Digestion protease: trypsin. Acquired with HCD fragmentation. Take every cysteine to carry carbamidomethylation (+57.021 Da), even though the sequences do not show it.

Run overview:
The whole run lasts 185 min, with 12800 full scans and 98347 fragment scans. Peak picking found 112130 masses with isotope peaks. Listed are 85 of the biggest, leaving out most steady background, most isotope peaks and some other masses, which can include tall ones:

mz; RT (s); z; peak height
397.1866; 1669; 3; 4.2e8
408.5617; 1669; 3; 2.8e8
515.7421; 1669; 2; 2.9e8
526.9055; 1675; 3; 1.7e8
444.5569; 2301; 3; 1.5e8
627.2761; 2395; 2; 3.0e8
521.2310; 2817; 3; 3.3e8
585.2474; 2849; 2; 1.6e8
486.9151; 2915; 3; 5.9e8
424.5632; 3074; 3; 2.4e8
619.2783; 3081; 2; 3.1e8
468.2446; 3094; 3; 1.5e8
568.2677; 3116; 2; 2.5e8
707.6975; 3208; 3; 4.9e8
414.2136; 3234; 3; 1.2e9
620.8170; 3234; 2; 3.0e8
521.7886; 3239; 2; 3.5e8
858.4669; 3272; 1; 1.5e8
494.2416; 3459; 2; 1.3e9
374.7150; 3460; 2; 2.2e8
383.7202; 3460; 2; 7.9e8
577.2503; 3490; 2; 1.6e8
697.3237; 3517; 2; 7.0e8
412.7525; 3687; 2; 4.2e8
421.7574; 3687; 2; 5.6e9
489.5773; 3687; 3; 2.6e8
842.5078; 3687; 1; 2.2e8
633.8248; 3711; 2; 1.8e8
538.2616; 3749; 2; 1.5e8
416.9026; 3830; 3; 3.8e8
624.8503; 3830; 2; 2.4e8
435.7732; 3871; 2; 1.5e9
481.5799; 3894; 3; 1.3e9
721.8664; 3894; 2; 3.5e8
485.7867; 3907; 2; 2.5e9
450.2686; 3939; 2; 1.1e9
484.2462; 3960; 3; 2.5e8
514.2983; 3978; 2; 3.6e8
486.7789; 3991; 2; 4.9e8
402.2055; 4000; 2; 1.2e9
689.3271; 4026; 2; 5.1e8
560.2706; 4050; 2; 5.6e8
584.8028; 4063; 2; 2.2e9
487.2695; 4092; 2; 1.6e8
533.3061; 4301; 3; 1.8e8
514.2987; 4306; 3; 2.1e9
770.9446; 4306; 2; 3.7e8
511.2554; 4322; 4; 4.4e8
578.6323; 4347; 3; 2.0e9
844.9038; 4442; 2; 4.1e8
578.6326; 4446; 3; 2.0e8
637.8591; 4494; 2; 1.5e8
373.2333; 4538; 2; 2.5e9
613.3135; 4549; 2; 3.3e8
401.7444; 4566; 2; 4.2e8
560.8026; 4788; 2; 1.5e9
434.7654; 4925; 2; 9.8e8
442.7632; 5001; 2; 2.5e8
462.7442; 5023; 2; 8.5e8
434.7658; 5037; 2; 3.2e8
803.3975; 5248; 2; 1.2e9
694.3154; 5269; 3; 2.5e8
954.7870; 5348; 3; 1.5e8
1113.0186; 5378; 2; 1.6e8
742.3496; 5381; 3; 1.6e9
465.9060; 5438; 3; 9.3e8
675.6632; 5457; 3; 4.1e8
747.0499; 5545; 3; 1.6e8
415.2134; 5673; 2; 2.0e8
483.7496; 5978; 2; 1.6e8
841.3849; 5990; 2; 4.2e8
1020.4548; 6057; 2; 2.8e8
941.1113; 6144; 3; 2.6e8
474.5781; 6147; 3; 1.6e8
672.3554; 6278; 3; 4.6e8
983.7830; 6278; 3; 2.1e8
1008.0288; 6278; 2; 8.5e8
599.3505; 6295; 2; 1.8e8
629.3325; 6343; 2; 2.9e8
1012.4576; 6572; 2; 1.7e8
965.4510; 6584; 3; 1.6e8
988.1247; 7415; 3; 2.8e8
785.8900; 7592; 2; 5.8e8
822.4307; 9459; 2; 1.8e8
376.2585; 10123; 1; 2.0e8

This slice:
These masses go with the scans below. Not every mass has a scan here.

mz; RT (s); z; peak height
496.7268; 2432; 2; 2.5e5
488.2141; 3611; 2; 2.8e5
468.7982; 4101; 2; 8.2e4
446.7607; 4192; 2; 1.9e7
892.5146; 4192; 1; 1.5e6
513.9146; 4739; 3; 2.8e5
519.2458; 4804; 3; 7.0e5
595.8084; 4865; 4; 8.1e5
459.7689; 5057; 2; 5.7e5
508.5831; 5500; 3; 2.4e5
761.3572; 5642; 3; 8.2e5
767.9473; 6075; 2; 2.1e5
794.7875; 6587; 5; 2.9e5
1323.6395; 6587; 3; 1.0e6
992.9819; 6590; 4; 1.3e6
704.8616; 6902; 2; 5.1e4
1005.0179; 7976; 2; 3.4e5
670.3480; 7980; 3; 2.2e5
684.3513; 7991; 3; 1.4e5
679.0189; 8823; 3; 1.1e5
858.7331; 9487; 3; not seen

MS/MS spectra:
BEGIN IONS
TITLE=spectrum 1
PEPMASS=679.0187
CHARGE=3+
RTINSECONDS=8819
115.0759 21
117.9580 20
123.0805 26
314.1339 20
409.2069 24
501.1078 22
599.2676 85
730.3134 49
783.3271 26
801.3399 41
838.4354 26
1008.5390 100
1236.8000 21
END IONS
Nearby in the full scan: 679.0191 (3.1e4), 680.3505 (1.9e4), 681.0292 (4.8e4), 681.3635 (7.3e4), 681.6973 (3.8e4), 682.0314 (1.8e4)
Likeliest peptide: (+26)-EGTIGDMAILGITESFQVK
Estimated confidence: 0.40
Alternative assignments: none
Peak annotations: 1008.5390 is y9, 599.2676 is b6, 730.3134 is b7, 801.3399 is b8, 783.3271 is b8-H2O, 838.4354 is y7, 409.2069 is b4-H2O, 314.1339 is b3

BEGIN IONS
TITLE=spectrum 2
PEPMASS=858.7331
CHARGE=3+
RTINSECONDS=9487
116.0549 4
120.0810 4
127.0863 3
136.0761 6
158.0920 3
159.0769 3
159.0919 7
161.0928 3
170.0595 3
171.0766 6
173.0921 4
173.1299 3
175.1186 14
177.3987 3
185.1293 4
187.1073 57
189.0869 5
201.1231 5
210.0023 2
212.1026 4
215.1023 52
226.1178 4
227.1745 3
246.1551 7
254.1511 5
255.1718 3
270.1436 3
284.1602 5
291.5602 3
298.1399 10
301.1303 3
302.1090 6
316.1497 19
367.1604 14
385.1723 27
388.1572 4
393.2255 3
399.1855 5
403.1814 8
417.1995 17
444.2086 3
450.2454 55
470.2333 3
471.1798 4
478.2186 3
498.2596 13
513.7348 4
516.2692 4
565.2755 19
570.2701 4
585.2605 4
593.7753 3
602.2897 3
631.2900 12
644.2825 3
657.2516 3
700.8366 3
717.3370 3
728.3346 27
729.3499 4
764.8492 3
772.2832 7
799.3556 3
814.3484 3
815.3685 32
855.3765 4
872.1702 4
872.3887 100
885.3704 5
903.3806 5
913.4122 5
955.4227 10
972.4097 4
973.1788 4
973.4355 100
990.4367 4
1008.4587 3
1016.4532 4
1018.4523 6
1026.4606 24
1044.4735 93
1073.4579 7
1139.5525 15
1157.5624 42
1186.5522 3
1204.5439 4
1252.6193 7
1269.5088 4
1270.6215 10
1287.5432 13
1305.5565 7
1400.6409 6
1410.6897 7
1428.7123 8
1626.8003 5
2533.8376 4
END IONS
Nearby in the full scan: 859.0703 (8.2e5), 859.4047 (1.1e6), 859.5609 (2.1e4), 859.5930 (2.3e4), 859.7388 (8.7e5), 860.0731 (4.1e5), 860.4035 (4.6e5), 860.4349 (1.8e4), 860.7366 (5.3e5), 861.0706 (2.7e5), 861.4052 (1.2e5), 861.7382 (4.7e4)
Likeliest peptide: DVTSLDWNTNGTLLATGSYDGFAR
Estimated confidence: 0.90
Alternative assignments: none
Peak annotations: 872.3887 is y8, 973.4355 is y9, 1044.4735 is y10, 187.1073 is a2, 450.2454 is y4, 215.1023 is b2, 1157.5624 is y11, 815.3685 is y7, 385.1723 is b4-H2O, 728.3346 is y6, 1026.4606 is y10-H2O, 316.1497 is b3, 565.2755 is y5, 417.1995 is int(TSLD), 1139.5525 is y11-H2O, 175.1186 is y1, 498.2596 is b5-H2O, 1287.5432 is b12-NH3, 631.2900 is b6, 955.4227 is y9-H2O, 298.1399 is b3-H2O, 1428.7123 is y14, 403.1814 is b4, 1410.6897 is y14-H2O, 159.0919 is imm. W, 246.1551 is y2, 1252.6193 is y12-H2O, 1400.6409 is b13-NH3, 171.0766 is int(TS-H2O), 136.0761 is imm. Y, 913.4122 is b8-H2O, 189.0869 is int(TS), 399.1855 is y7-H2O++, 201.1231 is int(VT), 120.0810 is imm. F, 173.0921 is int(AT), 513.7348 is y10-H2O++, 516.2692 is b5, 185.1293 is int(LA), 301.1303 is int(WN), 227.1745 is int(LL), 799.3556 is b7-H2O, 173.1299 is int(VT-CO), 161.0928 is int(TS-CO), 158.0920 is y1-NH3, 159.0769 is int(GT), 393.2255 is y3, 478.2186 is y9-H2O++

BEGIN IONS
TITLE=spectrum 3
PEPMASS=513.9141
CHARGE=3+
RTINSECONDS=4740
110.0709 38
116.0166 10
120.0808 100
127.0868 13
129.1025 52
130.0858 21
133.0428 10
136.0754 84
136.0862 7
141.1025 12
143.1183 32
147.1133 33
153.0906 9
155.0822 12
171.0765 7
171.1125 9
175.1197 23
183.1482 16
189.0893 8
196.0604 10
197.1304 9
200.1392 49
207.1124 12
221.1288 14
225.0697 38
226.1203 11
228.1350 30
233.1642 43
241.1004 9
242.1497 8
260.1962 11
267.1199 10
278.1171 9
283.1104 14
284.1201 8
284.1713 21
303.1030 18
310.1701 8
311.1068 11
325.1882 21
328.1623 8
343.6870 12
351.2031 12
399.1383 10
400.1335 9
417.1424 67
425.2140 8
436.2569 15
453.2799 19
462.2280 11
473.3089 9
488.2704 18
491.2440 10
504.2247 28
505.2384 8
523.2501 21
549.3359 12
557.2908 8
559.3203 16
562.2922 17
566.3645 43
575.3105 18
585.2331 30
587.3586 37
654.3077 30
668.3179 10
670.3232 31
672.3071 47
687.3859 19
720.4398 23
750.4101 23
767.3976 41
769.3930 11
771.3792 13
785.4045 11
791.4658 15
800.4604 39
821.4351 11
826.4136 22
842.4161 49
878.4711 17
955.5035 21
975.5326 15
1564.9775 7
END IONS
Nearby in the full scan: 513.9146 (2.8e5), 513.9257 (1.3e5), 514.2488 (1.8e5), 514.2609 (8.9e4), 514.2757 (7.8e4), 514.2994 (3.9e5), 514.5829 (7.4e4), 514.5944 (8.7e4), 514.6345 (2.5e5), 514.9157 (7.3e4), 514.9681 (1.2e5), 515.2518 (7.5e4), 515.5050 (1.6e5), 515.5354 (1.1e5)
Likeliest peptide: (+26)-EM(ox)NPALGIDCLHK
Estimated confidence: 0.90
Alternative assignments: none
Peak annotations: 417.1424 is b3, 129.1025 is y1-H2O, 842.4161 is y7, 672.3071 is y5, 767.3976 is y6-H2O, 110.0709 is imm. H, 147.1133 is y1, 585.2331 is b5, 654.3077 is y5-H2O, 284.1713 is y2, 130.0858 is y1-NH3, 955.5035 is y8, 303.1030 is b2, 562.2922 is y10++, 785.4045 is y6, 462.2280 is y12+++, 133.0428 is imm. C(cam), 399.1383 is b3-H2O, 242.1497 is int(ALG), 557.2908 is y4

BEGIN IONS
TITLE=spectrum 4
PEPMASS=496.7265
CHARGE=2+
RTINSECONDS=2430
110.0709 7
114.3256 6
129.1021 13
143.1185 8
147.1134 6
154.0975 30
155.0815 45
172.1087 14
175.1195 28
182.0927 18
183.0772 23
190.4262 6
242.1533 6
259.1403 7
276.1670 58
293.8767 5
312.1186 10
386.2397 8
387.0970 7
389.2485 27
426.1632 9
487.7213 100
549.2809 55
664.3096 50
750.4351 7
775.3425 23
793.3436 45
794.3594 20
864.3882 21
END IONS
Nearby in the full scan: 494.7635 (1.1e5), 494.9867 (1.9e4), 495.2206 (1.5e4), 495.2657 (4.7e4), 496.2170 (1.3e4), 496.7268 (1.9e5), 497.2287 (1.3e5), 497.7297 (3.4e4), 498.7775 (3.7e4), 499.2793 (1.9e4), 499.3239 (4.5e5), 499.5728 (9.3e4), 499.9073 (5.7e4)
Likeliest peptide: QAEDCITR
Estimated confidence: 0.99
Alternative assignments: none
Peak annotations: 487.7213 is p-H2O++, 276.1670 is y2, 549.2809 is y4, 664.3096 is y5, 793.3436 is y6, 175.1195 is y1, 389.2485 is y3, 183.0772 is b2-NH3, 775.3425 is y6-H2O, 864.3882 is y7, 182.0927 is b2-H2O, 172.1087 is a2, 312.1186 is b3-NH3, 426.1632 is b4-H2O, 259.1403 is y2-NH3

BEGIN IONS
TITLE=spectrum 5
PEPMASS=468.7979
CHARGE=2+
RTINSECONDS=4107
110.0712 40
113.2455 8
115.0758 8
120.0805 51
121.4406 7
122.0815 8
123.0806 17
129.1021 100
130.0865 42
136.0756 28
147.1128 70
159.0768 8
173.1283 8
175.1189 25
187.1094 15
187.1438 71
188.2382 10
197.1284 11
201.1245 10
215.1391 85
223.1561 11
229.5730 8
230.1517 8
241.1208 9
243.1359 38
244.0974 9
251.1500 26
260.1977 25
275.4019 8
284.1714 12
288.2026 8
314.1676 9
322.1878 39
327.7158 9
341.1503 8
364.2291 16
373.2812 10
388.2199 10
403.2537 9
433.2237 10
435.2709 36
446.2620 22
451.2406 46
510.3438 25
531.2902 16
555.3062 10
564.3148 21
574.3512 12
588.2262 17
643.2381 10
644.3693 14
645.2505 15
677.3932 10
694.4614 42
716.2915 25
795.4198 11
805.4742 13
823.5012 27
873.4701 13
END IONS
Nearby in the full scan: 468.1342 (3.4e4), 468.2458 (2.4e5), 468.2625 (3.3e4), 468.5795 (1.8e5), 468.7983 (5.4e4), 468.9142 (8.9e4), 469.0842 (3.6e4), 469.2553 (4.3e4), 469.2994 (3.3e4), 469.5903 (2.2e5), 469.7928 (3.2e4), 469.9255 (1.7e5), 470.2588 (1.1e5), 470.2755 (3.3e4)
Likeliest peptide: LEAIHIIK
Estimated confidence: 0.99
Alternative assignments: none
Peak annotations: 129.1021 is y1-H2O, 215.1391 is a2, 147.1128 is y1, 130.0865 is y1-NH3, 694.4614 is y6, 110.0712 is imm. H, 322.1878 is int(AIH), 243.1359 is b2, 435.2709 is int(AIHI), 823.5012 is y7, 260.1977 is y2, 510.3438 is y4, 564.3148 is b5, 677.3932 is b6, 373.2812 is y3, 403.2537 is y7-H2O++, 314.1676 is b3

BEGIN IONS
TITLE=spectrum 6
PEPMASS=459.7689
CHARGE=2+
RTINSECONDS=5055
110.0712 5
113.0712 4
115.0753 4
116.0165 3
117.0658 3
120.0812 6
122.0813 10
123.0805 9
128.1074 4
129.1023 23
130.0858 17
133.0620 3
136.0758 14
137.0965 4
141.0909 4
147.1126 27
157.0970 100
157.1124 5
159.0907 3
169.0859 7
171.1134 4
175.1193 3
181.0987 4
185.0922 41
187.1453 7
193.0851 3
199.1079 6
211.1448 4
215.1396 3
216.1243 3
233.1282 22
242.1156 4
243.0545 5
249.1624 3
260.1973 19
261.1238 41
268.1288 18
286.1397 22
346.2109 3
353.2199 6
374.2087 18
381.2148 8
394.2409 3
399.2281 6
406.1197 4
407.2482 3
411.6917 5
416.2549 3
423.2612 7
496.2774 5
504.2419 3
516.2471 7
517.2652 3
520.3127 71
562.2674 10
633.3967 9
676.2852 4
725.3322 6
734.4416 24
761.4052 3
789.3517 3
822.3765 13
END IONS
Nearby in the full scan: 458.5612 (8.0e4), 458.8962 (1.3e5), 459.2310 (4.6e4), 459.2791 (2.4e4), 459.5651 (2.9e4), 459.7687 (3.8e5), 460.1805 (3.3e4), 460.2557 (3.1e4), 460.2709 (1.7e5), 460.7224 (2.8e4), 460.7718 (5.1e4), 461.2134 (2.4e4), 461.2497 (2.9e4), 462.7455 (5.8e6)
Likeliest peptide: (+26)-SATLPYIK
Estimated confidence: 0.75
Alternative assignments: none
Peak annotations: 157.0970 is a2, 520.3127 is y4, 261.1238 is int(PY), 185.0922 is b2, 147.1126 is y1, 734.4416 is y6, 129.1023 is y1-H2O, 286.1397 is b3, 233.1282 is int(PY-CO), 260.1973 is y2, 268.1288 is b3-H2O, 374.2087 is int(LPY), 130.0858 is y1-NH3, 136.0758 is imm. Y, 633.3967 is y5, 381.2148 is b4-H2O, 423.2612 is y3, 187.1453 is int(TL-CO), 399.2281 is b4, 496.2774 is b5, 211.1448 is int(LP), 215.1396 is int(TL), 394.2409 is y7-H2O++

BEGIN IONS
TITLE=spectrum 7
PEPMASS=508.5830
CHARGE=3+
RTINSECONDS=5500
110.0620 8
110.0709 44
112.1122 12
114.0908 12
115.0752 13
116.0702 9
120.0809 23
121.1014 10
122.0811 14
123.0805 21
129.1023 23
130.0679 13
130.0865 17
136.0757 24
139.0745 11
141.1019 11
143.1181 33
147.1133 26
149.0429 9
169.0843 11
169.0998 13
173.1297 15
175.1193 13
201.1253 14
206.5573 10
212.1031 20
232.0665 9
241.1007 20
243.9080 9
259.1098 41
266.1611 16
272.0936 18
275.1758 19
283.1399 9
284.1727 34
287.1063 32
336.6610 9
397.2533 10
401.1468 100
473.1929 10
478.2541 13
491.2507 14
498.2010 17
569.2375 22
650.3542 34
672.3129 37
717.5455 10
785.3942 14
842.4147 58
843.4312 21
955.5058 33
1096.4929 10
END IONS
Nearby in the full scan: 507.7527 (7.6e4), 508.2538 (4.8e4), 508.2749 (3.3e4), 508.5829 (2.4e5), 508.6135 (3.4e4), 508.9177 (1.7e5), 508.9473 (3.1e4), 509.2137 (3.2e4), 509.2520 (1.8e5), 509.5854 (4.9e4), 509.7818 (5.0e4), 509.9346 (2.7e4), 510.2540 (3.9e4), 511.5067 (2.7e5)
Against scan 3, this peptide measures about 15.99 Da lighter. The peaks in common include that scan's y1, y2, y5, y6, y7 and y8. Shifted by that mass: that scan's b2 to 287.1063, b3 to 401.1468, b5 to 569.2375.
Likeliest peptide: (+26)-EMNPALGIDCLHK
Estimated confidence: 0.90
Alternative assignments: none
Peak annotations: 401.1468 is b3, 842.4147 is y7, 110.0709 is imm. H, 259.1098 is a2, 672.3129 is y5, 284.1727 is y2, 955.5058 is y8, 287.1063 is b2, 147.1133 is y1, 129.1023 is y1-H2O, 569.2375 is b5, 212.1031 is int(NP), 130.0865 is y1-NH3, 498.2010 is b4, 266.1611 is y2-H2O, 785.3942 is y6, 478.2541 is y8++, 397.2533 is y3, 336.6610 is y5++, 283.1399 is int(NPA)

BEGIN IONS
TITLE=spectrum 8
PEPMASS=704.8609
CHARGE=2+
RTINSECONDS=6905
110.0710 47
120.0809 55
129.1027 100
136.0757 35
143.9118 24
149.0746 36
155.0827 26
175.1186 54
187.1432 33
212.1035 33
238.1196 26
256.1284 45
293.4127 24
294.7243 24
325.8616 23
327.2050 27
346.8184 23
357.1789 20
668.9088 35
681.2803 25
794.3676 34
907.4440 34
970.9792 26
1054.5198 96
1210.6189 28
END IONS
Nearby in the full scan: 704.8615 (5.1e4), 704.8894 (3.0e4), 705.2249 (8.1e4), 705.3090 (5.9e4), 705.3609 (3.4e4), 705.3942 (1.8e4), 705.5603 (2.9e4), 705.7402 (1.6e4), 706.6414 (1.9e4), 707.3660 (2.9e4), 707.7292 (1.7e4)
Likeliest peptide: TPGVFILFDEDR
Estimated confidence: 0.99
Alternative assignments: none
Peak annotations: 1054.5198 is y8, 120.0809 is imm. F, 175.1186 is y1, 256.1284 is b3, 907.4440 is y7, 794.3676 is y6, 1210.6189 is y10, 155.0827 is int(PG), 238.1196 is b3-H2O, 681.2803 is y5

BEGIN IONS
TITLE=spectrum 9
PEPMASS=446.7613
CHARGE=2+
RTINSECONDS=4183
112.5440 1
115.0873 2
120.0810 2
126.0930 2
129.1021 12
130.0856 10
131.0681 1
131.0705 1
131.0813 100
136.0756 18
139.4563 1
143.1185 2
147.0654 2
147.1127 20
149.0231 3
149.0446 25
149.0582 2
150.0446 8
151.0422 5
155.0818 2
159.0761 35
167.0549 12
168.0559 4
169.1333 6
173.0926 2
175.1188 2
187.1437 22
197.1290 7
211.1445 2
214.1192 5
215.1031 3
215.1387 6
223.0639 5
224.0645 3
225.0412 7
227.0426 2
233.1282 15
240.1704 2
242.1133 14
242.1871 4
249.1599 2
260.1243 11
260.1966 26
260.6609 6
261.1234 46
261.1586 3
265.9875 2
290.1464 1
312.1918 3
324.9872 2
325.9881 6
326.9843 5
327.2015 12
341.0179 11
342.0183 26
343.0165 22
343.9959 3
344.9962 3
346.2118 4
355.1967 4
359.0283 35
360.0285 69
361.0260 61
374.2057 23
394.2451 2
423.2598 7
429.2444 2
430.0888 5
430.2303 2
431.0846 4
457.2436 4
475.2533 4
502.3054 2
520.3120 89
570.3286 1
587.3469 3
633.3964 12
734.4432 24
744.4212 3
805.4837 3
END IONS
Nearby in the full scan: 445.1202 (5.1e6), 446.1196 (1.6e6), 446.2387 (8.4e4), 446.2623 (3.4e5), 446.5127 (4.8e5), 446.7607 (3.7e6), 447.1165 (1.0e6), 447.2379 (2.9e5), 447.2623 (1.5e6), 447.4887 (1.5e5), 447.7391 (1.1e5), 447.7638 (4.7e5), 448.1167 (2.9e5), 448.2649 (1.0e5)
Likeliest peptide: SATLPYIK
Estimated confidence: 0.99
Alternative assignments: none
Peak annotations: 131.0813 is a2, 520.3120 is y4, 261.1234 is int(PY), 159.0761 is b2, 260.1966 is y2, 734.4432 is y6, 374.2057 is int(LPY), 187.1437 is int(TL-CO), 147.1127 is y1, 136.0756 is imm. Y, 233.1282 is int(PY-CO), 242.1133 is b3-H2O, 129.1021 is y1-H2O, 633.3964 is y5, 260.1243 is b3, 130.0856 is y1-NH3, 423.2598 is y3, 197.1290 is int(TL-H2O), 215.1387 is int(TL), 260.6609 is y4++, 475.2533 is int(TLPY), 242.1871 is y2-H2O, 355.1967 is b4-H2O, 312.1918 is int(TLP), 805.4837 is y7, 211.1445 is int(LP), 155.0818 is int(AT-H2O), 502.3054 is y4-H2O, 173.0926 is int(AT)

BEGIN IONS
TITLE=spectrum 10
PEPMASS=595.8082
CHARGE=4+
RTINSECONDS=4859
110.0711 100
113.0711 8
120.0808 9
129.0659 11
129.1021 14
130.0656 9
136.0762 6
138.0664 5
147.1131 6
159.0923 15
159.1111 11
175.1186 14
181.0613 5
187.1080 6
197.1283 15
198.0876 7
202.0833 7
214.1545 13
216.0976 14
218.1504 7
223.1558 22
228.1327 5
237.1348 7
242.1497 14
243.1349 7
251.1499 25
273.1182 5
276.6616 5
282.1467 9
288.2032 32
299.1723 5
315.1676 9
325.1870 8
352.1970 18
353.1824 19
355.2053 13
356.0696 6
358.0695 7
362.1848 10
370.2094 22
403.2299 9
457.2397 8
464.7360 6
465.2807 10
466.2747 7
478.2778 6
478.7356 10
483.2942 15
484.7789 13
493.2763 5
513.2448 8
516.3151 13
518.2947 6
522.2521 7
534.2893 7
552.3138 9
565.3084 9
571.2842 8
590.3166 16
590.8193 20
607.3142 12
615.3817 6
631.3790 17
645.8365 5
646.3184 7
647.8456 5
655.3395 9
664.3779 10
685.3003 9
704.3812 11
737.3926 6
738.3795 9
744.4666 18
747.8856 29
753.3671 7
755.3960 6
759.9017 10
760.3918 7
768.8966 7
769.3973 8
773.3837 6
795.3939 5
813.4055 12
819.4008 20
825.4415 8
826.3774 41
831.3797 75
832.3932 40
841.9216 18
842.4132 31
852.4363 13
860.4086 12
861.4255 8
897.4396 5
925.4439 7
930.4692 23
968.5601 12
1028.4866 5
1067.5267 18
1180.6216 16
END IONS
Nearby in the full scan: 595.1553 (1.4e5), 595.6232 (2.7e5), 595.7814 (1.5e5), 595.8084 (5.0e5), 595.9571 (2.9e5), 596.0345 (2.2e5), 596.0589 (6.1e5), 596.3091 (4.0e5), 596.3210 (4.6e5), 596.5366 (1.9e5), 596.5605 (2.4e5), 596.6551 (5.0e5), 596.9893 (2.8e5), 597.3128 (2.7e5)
Likeliest peptide: QIGAISQGMSVQLHVPYSEHAK
Estimated confidence: 0.99
Alternative assignments: none
Peak annotations: 110.0711 is imm. H, 747.8856 is y13++, 930.4692 is y8, 370.2094 is b4, 590.8193 is y10++, 353.1824 is b4-NH3, 841.9216 is y15++, 352.1970 is b4-H2O, 1067.5267 is y9, 1180.6216 is y10, 483.2942 is b5, 242.1497 is b2, 129.1021 is y1-H2O, 355.2053 is y3, 214.1545 is a2, 813.4055 is y14++, 704.3812 is y12++, 465.2807 is b5-H2O, 282.1467 is b3-NH3, 738.3795 is b8-NH3, 315.1676 is int(SVQ), 552.3138 is b6-H2O, 685.3003 is int(PYSEHA), 571.2842 is y5, 218.1504 is y2, 646.3184 is y11-NH3++, 737.3926 is b8-H2O, 755.3960 is b8, 478.2778 is int(VQLH), 136.0762 is imm. Y, 147.1131 is y1, 273.1182 is int(SQG), 299.1723 is b3, 645.8365 is y11-H2O++, 897.4396 is y16-NH3++
Another precursor seems to contribute: HLEINPDHSIIETLR, charge 3, m/z 596.32; its peaks: 175.1186 is y1, 251.1499 is b2, 288.2032 is y2, 493.2763 is b4, 518.2947 is y4, 631.3790 is y5, 744.4666 is y6, 819.4008 is b7, 968.5601 is y8

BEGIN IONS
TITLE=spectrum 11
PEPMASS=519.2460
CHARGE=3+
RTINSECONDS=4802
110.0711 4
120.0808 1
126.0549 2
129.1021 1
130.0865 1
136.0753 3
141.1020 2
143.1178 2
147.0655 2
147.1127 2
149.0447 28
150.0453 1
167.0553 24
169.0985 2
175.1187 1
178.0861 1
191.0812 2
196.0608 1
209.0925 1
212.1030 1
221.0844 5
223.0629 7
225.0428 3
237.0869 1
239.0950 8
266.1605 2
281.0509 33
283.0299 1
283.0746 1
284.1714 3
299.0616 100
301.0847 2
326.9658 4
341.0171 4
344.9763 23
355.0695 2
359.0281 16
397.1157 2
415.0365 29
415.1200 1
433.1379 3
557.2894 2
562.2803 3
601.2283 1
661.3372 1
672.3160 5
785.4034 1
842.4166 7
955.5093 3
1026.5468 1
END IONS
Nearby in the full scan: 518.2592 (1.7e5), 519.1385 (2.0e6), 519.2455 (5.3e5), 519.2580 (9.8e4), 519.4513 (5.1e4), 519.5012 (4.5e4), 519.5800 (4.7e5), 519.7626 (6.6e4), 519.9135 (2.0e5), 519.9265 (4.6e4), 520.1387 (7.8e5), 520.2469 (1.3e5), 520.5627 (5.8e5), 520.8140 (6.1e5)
Likeliest peptide: (ac)-EM(ox)NPALGIDCLHK
Estimated confidence: 0.40
Alternative assignments: none
Peak annotations: 842.4166 is y7, 672.3160 is y5, 110.0711 is imm. H, 433.1379 is b3, 284.1714 is y2, 955.5093 is y8, 301.0847 is b2-H2O, 557.2894 is y4, 147.1127 is y1, 266.1605 is y2-H2O, 129.1021 is y1-H2O, 1026.5468 is y9, 785.4034 is y6, 130.0865 is y1-NH3, 415.1200 is b3-H2O, 601.2283 is b5

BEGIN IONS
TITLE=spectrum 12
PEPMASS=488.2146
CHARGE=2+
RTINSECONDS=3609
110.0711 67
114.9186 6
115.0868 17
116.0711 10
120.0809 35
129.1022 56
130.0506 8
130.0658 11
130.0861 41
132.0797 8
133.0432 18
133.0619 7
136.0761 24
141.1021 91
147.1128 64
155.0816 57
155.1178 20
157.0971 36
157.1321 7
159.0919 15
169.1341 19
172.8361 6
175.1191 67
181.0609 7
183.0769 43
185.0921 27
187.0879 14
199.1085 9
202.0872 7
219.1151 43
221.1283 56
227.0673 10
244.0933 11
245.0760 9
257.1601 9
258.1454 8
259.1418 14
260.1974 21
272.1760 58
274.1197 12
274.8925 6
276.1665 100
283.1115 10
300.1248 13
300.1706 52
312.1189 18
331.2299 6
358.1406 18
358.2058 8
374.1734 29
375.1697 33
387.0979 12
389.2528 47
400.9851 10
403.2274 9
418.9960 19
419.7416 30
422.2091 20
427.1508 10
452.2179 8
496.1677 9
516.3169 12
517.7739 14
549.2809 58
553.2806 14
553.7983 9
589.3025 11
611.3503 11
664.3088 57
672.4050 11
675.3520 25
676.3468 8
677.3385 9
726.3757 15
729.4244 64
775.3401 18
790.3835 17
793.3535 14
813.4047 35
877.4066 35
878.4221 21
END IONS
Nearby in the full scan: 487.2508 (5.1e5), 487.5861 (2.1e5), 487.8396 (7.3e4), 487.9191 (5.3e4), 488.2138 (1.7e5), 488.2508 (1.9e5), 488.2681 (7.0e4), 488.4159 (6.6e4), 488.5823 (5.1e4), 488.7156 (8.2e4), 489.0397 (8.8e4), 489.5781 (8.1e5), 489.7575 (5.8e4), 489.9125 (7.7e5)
Compared with scan 4, this peptide measures about 17.02 Da lighter. Shared peaks include that scan's y1, y2, y3, y4, y5 and y6.
Likeliest peptide: (pyro)-QAEDCITR
Estimated confidence: 0.99
Alternative assignments: none
Peak annotations: 276.1665 is y2, 175.1191 is y1, 549.2809 is y4, 664.3088 is y5, 155.0816 is a2, 389.2528 is y3, 183.0769 is b2, 375.1697 is int(CIT), 775.3401 is y6-H2O, 133.0432 is imm. C(cam), 312.1189 is b3, 259.1418 is y2-NH3, 793.3535 is y6, 427.1508 is b4

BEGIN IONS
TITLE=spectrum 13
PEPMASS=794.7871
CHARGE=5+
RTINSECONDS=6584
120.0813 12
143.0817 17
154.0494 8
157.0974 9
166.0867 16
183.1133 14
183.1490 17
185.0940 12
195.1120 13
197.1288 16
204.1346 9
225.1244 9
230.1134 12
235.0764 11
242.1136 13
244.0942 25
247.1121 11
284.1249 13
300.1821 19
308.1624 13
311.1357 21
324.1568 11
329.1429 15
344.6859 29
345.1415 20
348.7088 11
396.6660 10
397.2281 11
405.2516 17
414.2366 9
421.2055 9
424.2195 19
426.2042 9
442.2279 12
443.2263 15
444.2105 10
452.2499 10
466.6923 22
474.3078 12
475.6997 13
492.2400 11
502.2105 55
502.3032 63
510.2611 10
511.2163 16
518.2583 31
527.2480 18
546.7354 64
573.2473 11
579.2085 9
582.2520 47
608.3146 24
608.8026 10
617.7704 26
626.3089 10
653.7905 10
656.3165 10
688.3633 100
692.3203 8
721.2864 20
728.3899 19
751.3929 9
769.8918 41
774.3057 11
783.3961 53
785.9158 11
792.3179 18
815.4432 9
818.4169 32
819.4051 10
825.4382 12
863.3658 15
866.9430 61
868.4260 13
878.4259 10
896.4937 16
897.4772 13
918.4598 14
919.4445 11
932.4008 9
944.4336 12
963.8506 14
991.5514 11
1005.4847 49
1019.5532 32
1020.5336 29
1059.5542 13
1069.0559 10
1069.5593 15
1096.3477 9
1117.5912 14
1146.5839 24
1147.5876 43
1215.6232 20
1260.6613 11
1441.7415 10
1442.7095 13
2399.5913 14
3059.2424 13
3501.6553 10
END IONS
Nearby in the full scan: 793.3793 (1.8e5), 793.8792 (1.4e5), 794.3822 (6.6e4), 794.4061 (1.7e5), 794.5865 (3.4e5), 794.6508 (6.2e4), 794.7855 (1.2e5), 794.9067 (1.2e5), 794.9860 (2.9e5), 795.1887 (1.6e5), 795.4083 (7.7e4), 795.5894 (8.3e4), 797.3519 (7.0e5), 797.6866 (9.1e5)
Likeliest peptide: SM(ox)TNEAAAASAAAAAATEEPPPPLPPPPEPISTEPVETSR selected as M+1
Estimated confidence: 0.90
Alternative assignments: none
Peak annotations: 688.3633 is y6, 502.3032 is int(PPPPL), 866.9430 is y16++, 1005.4847 is y9, 769.8918 is y14++, 818.4169 is y15++, 518.2583 is int(PPPPE), 1020.5336 is y19++, 344.6859 is y6++, 608.3146 is y11++, 1215.6232 is y11, 345.1415 is int(TNE), 721.2864 is b7, 792.3179 is b8, 405.2516 is int(PPPL), 863.3658 is b9, 1069.5593 is y20++ M+1, 918.4598 is y8, 1117.5912 is y21++, 230.1134 is int(AAS), 235.0764 is b2, 774.3057 is b8-H2O, 324.1568 is int(EPP), 492.2400 is y4, 1441.7415 is y13, 1069.0559 is y20++, 421.2055 is int(EPPP), 579.2085 is b5

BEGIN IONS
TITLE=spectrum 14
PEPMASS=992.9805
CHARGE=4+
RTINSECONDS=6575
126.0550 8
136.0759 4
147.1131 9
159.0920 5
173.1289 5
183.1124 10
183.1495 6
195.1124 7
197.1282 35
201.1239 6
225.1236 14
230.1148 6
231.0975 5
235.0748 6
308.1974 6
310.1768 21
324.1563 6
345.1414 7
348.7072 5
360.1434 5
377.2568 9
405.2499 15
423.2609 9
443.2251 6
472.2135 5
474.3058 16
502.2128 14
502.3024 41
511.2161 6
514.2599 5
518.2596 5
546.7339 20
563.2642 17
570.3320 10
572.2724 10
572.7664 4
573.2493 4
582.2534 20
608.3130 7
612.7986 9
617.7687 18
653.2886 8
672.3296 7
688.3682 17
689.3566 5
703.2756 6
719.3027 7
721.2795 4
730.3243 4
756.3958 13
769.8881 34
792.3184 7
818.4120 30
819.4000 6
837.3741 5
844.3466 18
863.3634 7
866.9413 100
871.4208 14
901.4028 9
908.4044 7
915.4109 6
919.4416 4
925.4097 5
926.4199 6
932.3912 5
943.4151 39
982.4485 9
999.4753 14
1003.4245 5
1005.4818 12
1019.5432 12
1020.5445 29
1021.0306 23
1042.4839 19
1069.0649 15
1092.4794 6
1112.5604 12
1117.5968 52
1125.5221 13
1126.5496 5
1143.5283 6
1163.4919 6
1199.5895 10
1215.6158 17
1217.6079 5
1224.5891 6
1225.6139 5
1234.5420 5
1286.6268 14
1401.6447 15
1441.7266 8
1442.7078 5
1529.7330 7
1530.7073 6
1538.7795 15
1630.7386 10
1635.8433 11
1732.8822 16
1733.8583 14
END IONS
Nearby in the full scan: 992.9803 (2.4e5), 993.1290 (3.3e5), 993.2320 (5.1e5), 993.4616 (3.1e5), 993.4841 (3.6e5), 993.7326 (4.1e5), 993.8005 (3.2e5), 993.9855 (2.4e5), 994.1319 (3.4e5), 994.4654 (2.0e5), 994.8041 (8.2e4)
Likeliest peptide: SM(ox)TNEAAAASAAAAAATEEPPPPLPPPPEPISTEPVETSR
Estimated confidence: 0.90
Alternative assignments: none
Peak annotations: 866.9413 is y16++, 1117.5968 is y21++, 502.3024 is int(PPPPL), 769.8881 is y14++, 818.4120 is y15++, 1020.5445 is y19++, 688.3682 is y6, 1215.6158 is y11, 1732.8822 is y16, 405.2499 is int(PPPL), 1069.0649 is y20++, 1538.7795 is y14, 1005.4818 is y9, 1635.8433 is y15, 1441.7266 is y13, 345.1414 is int(TNE), 863.3634 is b9, 608.3130 is y11++, 792.3184 is b8, 703.2756 is b7-H2O, 230.1148 is int(AAS), 308.1974 is int(PPL), 1163.4919 is b13, 1092.4794 is b12, 324.1563 is int(EPP), 235.0748 is b2, 518.2596 is int(PPPPE), 360.1434 is int(TEE), 1003.4245 is b11-H2O, 932.3912 is b10-H2O, 1234.5420 is b14, 721.2795 is b7

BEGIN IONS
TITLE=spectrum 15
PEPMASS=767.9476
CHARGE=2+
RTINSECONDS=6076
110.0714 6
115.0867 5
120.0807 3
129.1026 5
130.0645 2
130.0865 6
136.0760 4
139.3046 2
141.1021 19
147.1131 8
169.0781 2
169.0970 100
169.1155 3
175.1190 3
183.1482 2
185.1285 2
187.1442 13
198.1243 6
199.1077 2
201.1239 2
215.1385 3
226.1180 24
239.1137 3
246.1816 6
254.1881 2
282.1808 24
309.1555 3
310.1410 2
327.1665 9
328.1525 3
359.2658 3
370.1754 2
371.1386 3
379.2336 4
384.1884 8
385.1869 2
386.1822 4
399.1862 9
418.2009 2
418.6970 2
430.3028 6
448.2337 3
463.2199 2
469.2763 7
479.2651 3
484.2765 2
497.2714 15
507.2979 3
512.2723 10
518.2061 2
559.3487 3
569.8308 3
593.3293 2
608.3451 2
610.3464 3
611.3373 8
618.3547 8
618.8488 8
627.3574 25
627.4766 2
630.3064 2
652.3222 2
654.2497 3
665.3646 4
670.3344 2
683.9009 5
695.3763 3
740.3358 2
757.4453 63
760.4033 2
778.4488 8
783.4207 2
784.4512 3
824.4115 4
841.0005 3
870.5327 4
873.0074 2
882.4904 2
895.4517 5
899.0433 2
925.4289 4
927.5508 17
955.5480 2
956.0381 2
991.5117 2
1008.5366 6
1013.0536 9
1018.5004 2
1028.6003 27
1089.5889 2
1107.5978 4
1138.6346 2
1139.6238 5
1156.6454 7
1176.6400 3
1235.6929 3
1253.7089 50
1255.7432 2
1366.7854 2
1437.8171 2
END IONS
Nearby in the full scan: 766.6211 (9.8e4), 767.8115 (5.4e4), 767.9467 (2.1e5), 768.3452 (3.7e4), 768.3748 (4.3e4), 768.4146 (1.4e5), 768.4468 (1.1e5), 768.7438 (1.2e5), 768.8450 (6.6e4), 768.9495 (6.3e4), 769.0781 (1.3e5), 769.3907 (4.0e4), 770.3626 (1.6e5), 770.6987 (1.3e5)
Likeliest peptide: PALPQTGIPTEALVK
Estimated confidence: 0.99
Alternative assignments: none
Peak annotations: 169.0970 is b2, 757.4453 is y7, 1253.7089 is y12, 1028.6003 is y10, 627.3574 is y12++, 226.1180 is int(PQ), 282.1808 is b3, 141.1021 is a2, 927.5508 is y9, 497.2714 is int(PQTGI), 512.2723 is int(PTEAL), 399.1862 is int(PTEA), 327.1665 is int(PQT), 147.1131 is y1, 618.3547 is y12-H2O++, 778.4488 is b8, 618.8488 is y12-NH3++, 384.1884 is int(PQTG), 611.3373 is int(PTEALV), 1156.6454 is y11, 430.3028 is y4, 198.1243 is int(PQ-CO), 246.1816 is y2, 130.0865 is y1-NH3, 1139.6238 is y11-NH3, 683.9009 is y13++, 129.1026 is y1-H2O, 870.5327 is y8, 379.2336 is b4, 665.3646 is b7, 309.1555 is int(PQT-H2O), 359.2658 is y3, 1235.6929 is y12-H2O, 507.2979 is b5, 559.3487 is y5, 328.1525 is int(PTE), 569.8308 is y11-H2O++, 1176.6400 is b12, 1138.6346 is y11-H2O, 310.1410 is int(PTE-H2O), 185.1285 is int(AL), 199.1077 is int(PT), 254.1881 is a3, 1366.7854 is y13, 1437.8171 is y14, 608.3451 is b6

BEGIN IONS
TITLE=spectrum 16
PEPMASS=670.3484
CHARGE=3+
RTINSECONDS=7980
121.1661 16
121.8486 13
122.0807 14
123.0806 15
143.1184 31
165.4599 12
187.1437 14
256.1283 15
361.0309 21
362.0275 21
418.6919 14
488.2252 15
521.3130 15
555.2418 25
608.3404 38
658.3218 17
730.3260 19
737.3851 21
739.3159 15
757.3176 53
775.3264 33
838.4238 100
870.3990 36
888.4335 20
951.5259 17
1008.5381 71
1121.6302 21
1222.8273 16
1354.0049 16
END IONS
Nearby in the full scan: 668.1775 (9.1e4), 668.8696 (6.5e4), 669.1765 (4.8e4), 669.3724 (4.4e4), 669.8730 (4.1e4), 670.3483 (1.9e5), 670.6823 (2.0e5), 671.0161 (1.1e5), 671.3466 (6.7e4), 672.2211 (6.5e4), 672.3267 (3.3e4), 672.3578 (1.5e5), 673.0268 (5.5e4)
Likeliest peptide: EGTIGDMAILGITESFQVK
Estimated confidence: 0.90
Alternative assignments: none
Peak annotations: 838.4238 is y7, 1008.5381 is y9, 757.3176 is b8-H2O, 608.3404 is y5, 870.3990 is b9-H2O, 775.3264 is b8, 555.2418 is b6-H2O, 737.3851 is y6, 1121.6302 is y10, 951.5259 is y8, 521.3130 is y4

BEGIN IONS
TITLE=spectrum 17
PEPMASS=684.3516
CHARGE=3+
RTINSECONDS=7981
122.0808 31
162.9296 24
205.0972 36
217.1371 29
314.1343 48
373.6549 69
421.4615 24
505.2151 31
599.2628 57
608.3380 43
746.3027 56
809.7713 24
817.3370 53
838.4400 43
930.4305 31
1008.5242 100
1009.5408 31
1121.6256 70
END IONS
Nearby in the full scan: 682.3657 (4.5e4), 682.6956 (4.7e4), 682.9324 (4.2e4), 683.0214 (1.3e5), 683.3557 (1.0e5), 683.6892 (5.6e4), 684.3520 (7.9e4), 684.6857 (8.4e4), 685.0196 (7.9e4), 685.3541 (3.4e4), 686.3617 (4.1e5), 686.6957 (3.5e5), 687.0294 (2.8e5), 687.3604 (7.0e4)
Likeliest peptide: (+26)-EGTIGDM(ox)AILGITESFQVK
Estimated confidence: 0.40
Alternative assignments: none
Peak annotations: 1008.5242 is y9, 1121.6256 is y10, 599.2628 is b6, 746.3027 is b7, 817.3370 is b8, 314.1343 is b3, 838.4400 is y7, 608.3380 is y5, 930.4305 is b9

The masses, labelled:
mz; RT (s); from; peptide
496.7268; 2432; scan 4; QAEDCITR
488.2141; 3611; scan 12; (pyro)-QAEDCITR
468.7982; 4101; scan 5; LEAIHIIK
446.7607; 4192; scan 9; SATLPYIK
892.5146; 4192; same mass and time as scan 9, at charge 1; SATLPYIK
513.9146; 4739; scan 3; (+26)-EM(ox)NPALGIDCLHK
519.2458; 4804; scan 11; (ac)-EM(ox)NPALGIDCLHK (only a guess)
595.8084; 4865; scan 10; QIGAISQGMSVQLHVPYSEHAK
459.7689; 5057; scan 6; (+26)-SATLPYIK (uncertain)
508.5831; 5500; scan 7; (+26)-EMNPALGIDCLHK
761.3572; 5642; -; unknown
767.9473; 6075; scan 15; PALPQTGIPTEALVK
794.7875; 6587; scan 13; SM(ox)TNEAAAASAAAAAATEEPPPPLPPPPEPISTEPVETSR selected as M+1
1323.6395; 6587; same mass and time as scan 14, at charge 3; SM(ox)TNEAAAASAAAAAATEEPPPPLPPPPEPISTEPVETSR
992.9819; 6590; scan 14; SM(ox)TNEAAAASAAAAAATEEPPPPLPPPPEPISTEPVETSR
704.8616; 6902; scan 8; TPGVFILFDEDR
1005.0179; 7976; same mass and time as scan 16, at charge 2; EGTIGDMAILGITESFQVK
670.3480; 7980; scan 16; EGTIGDMAILGITESFQVK
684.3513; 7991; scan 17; (+26)-EGTIGDM(ox)AILGITESFQVK (only a guess)
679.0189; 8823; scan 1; (+26)-EGTIGDMAILGITESFQVK (only a guess)
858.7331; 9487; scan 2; DVTSLDWNTNGTLLATGSYDGFAR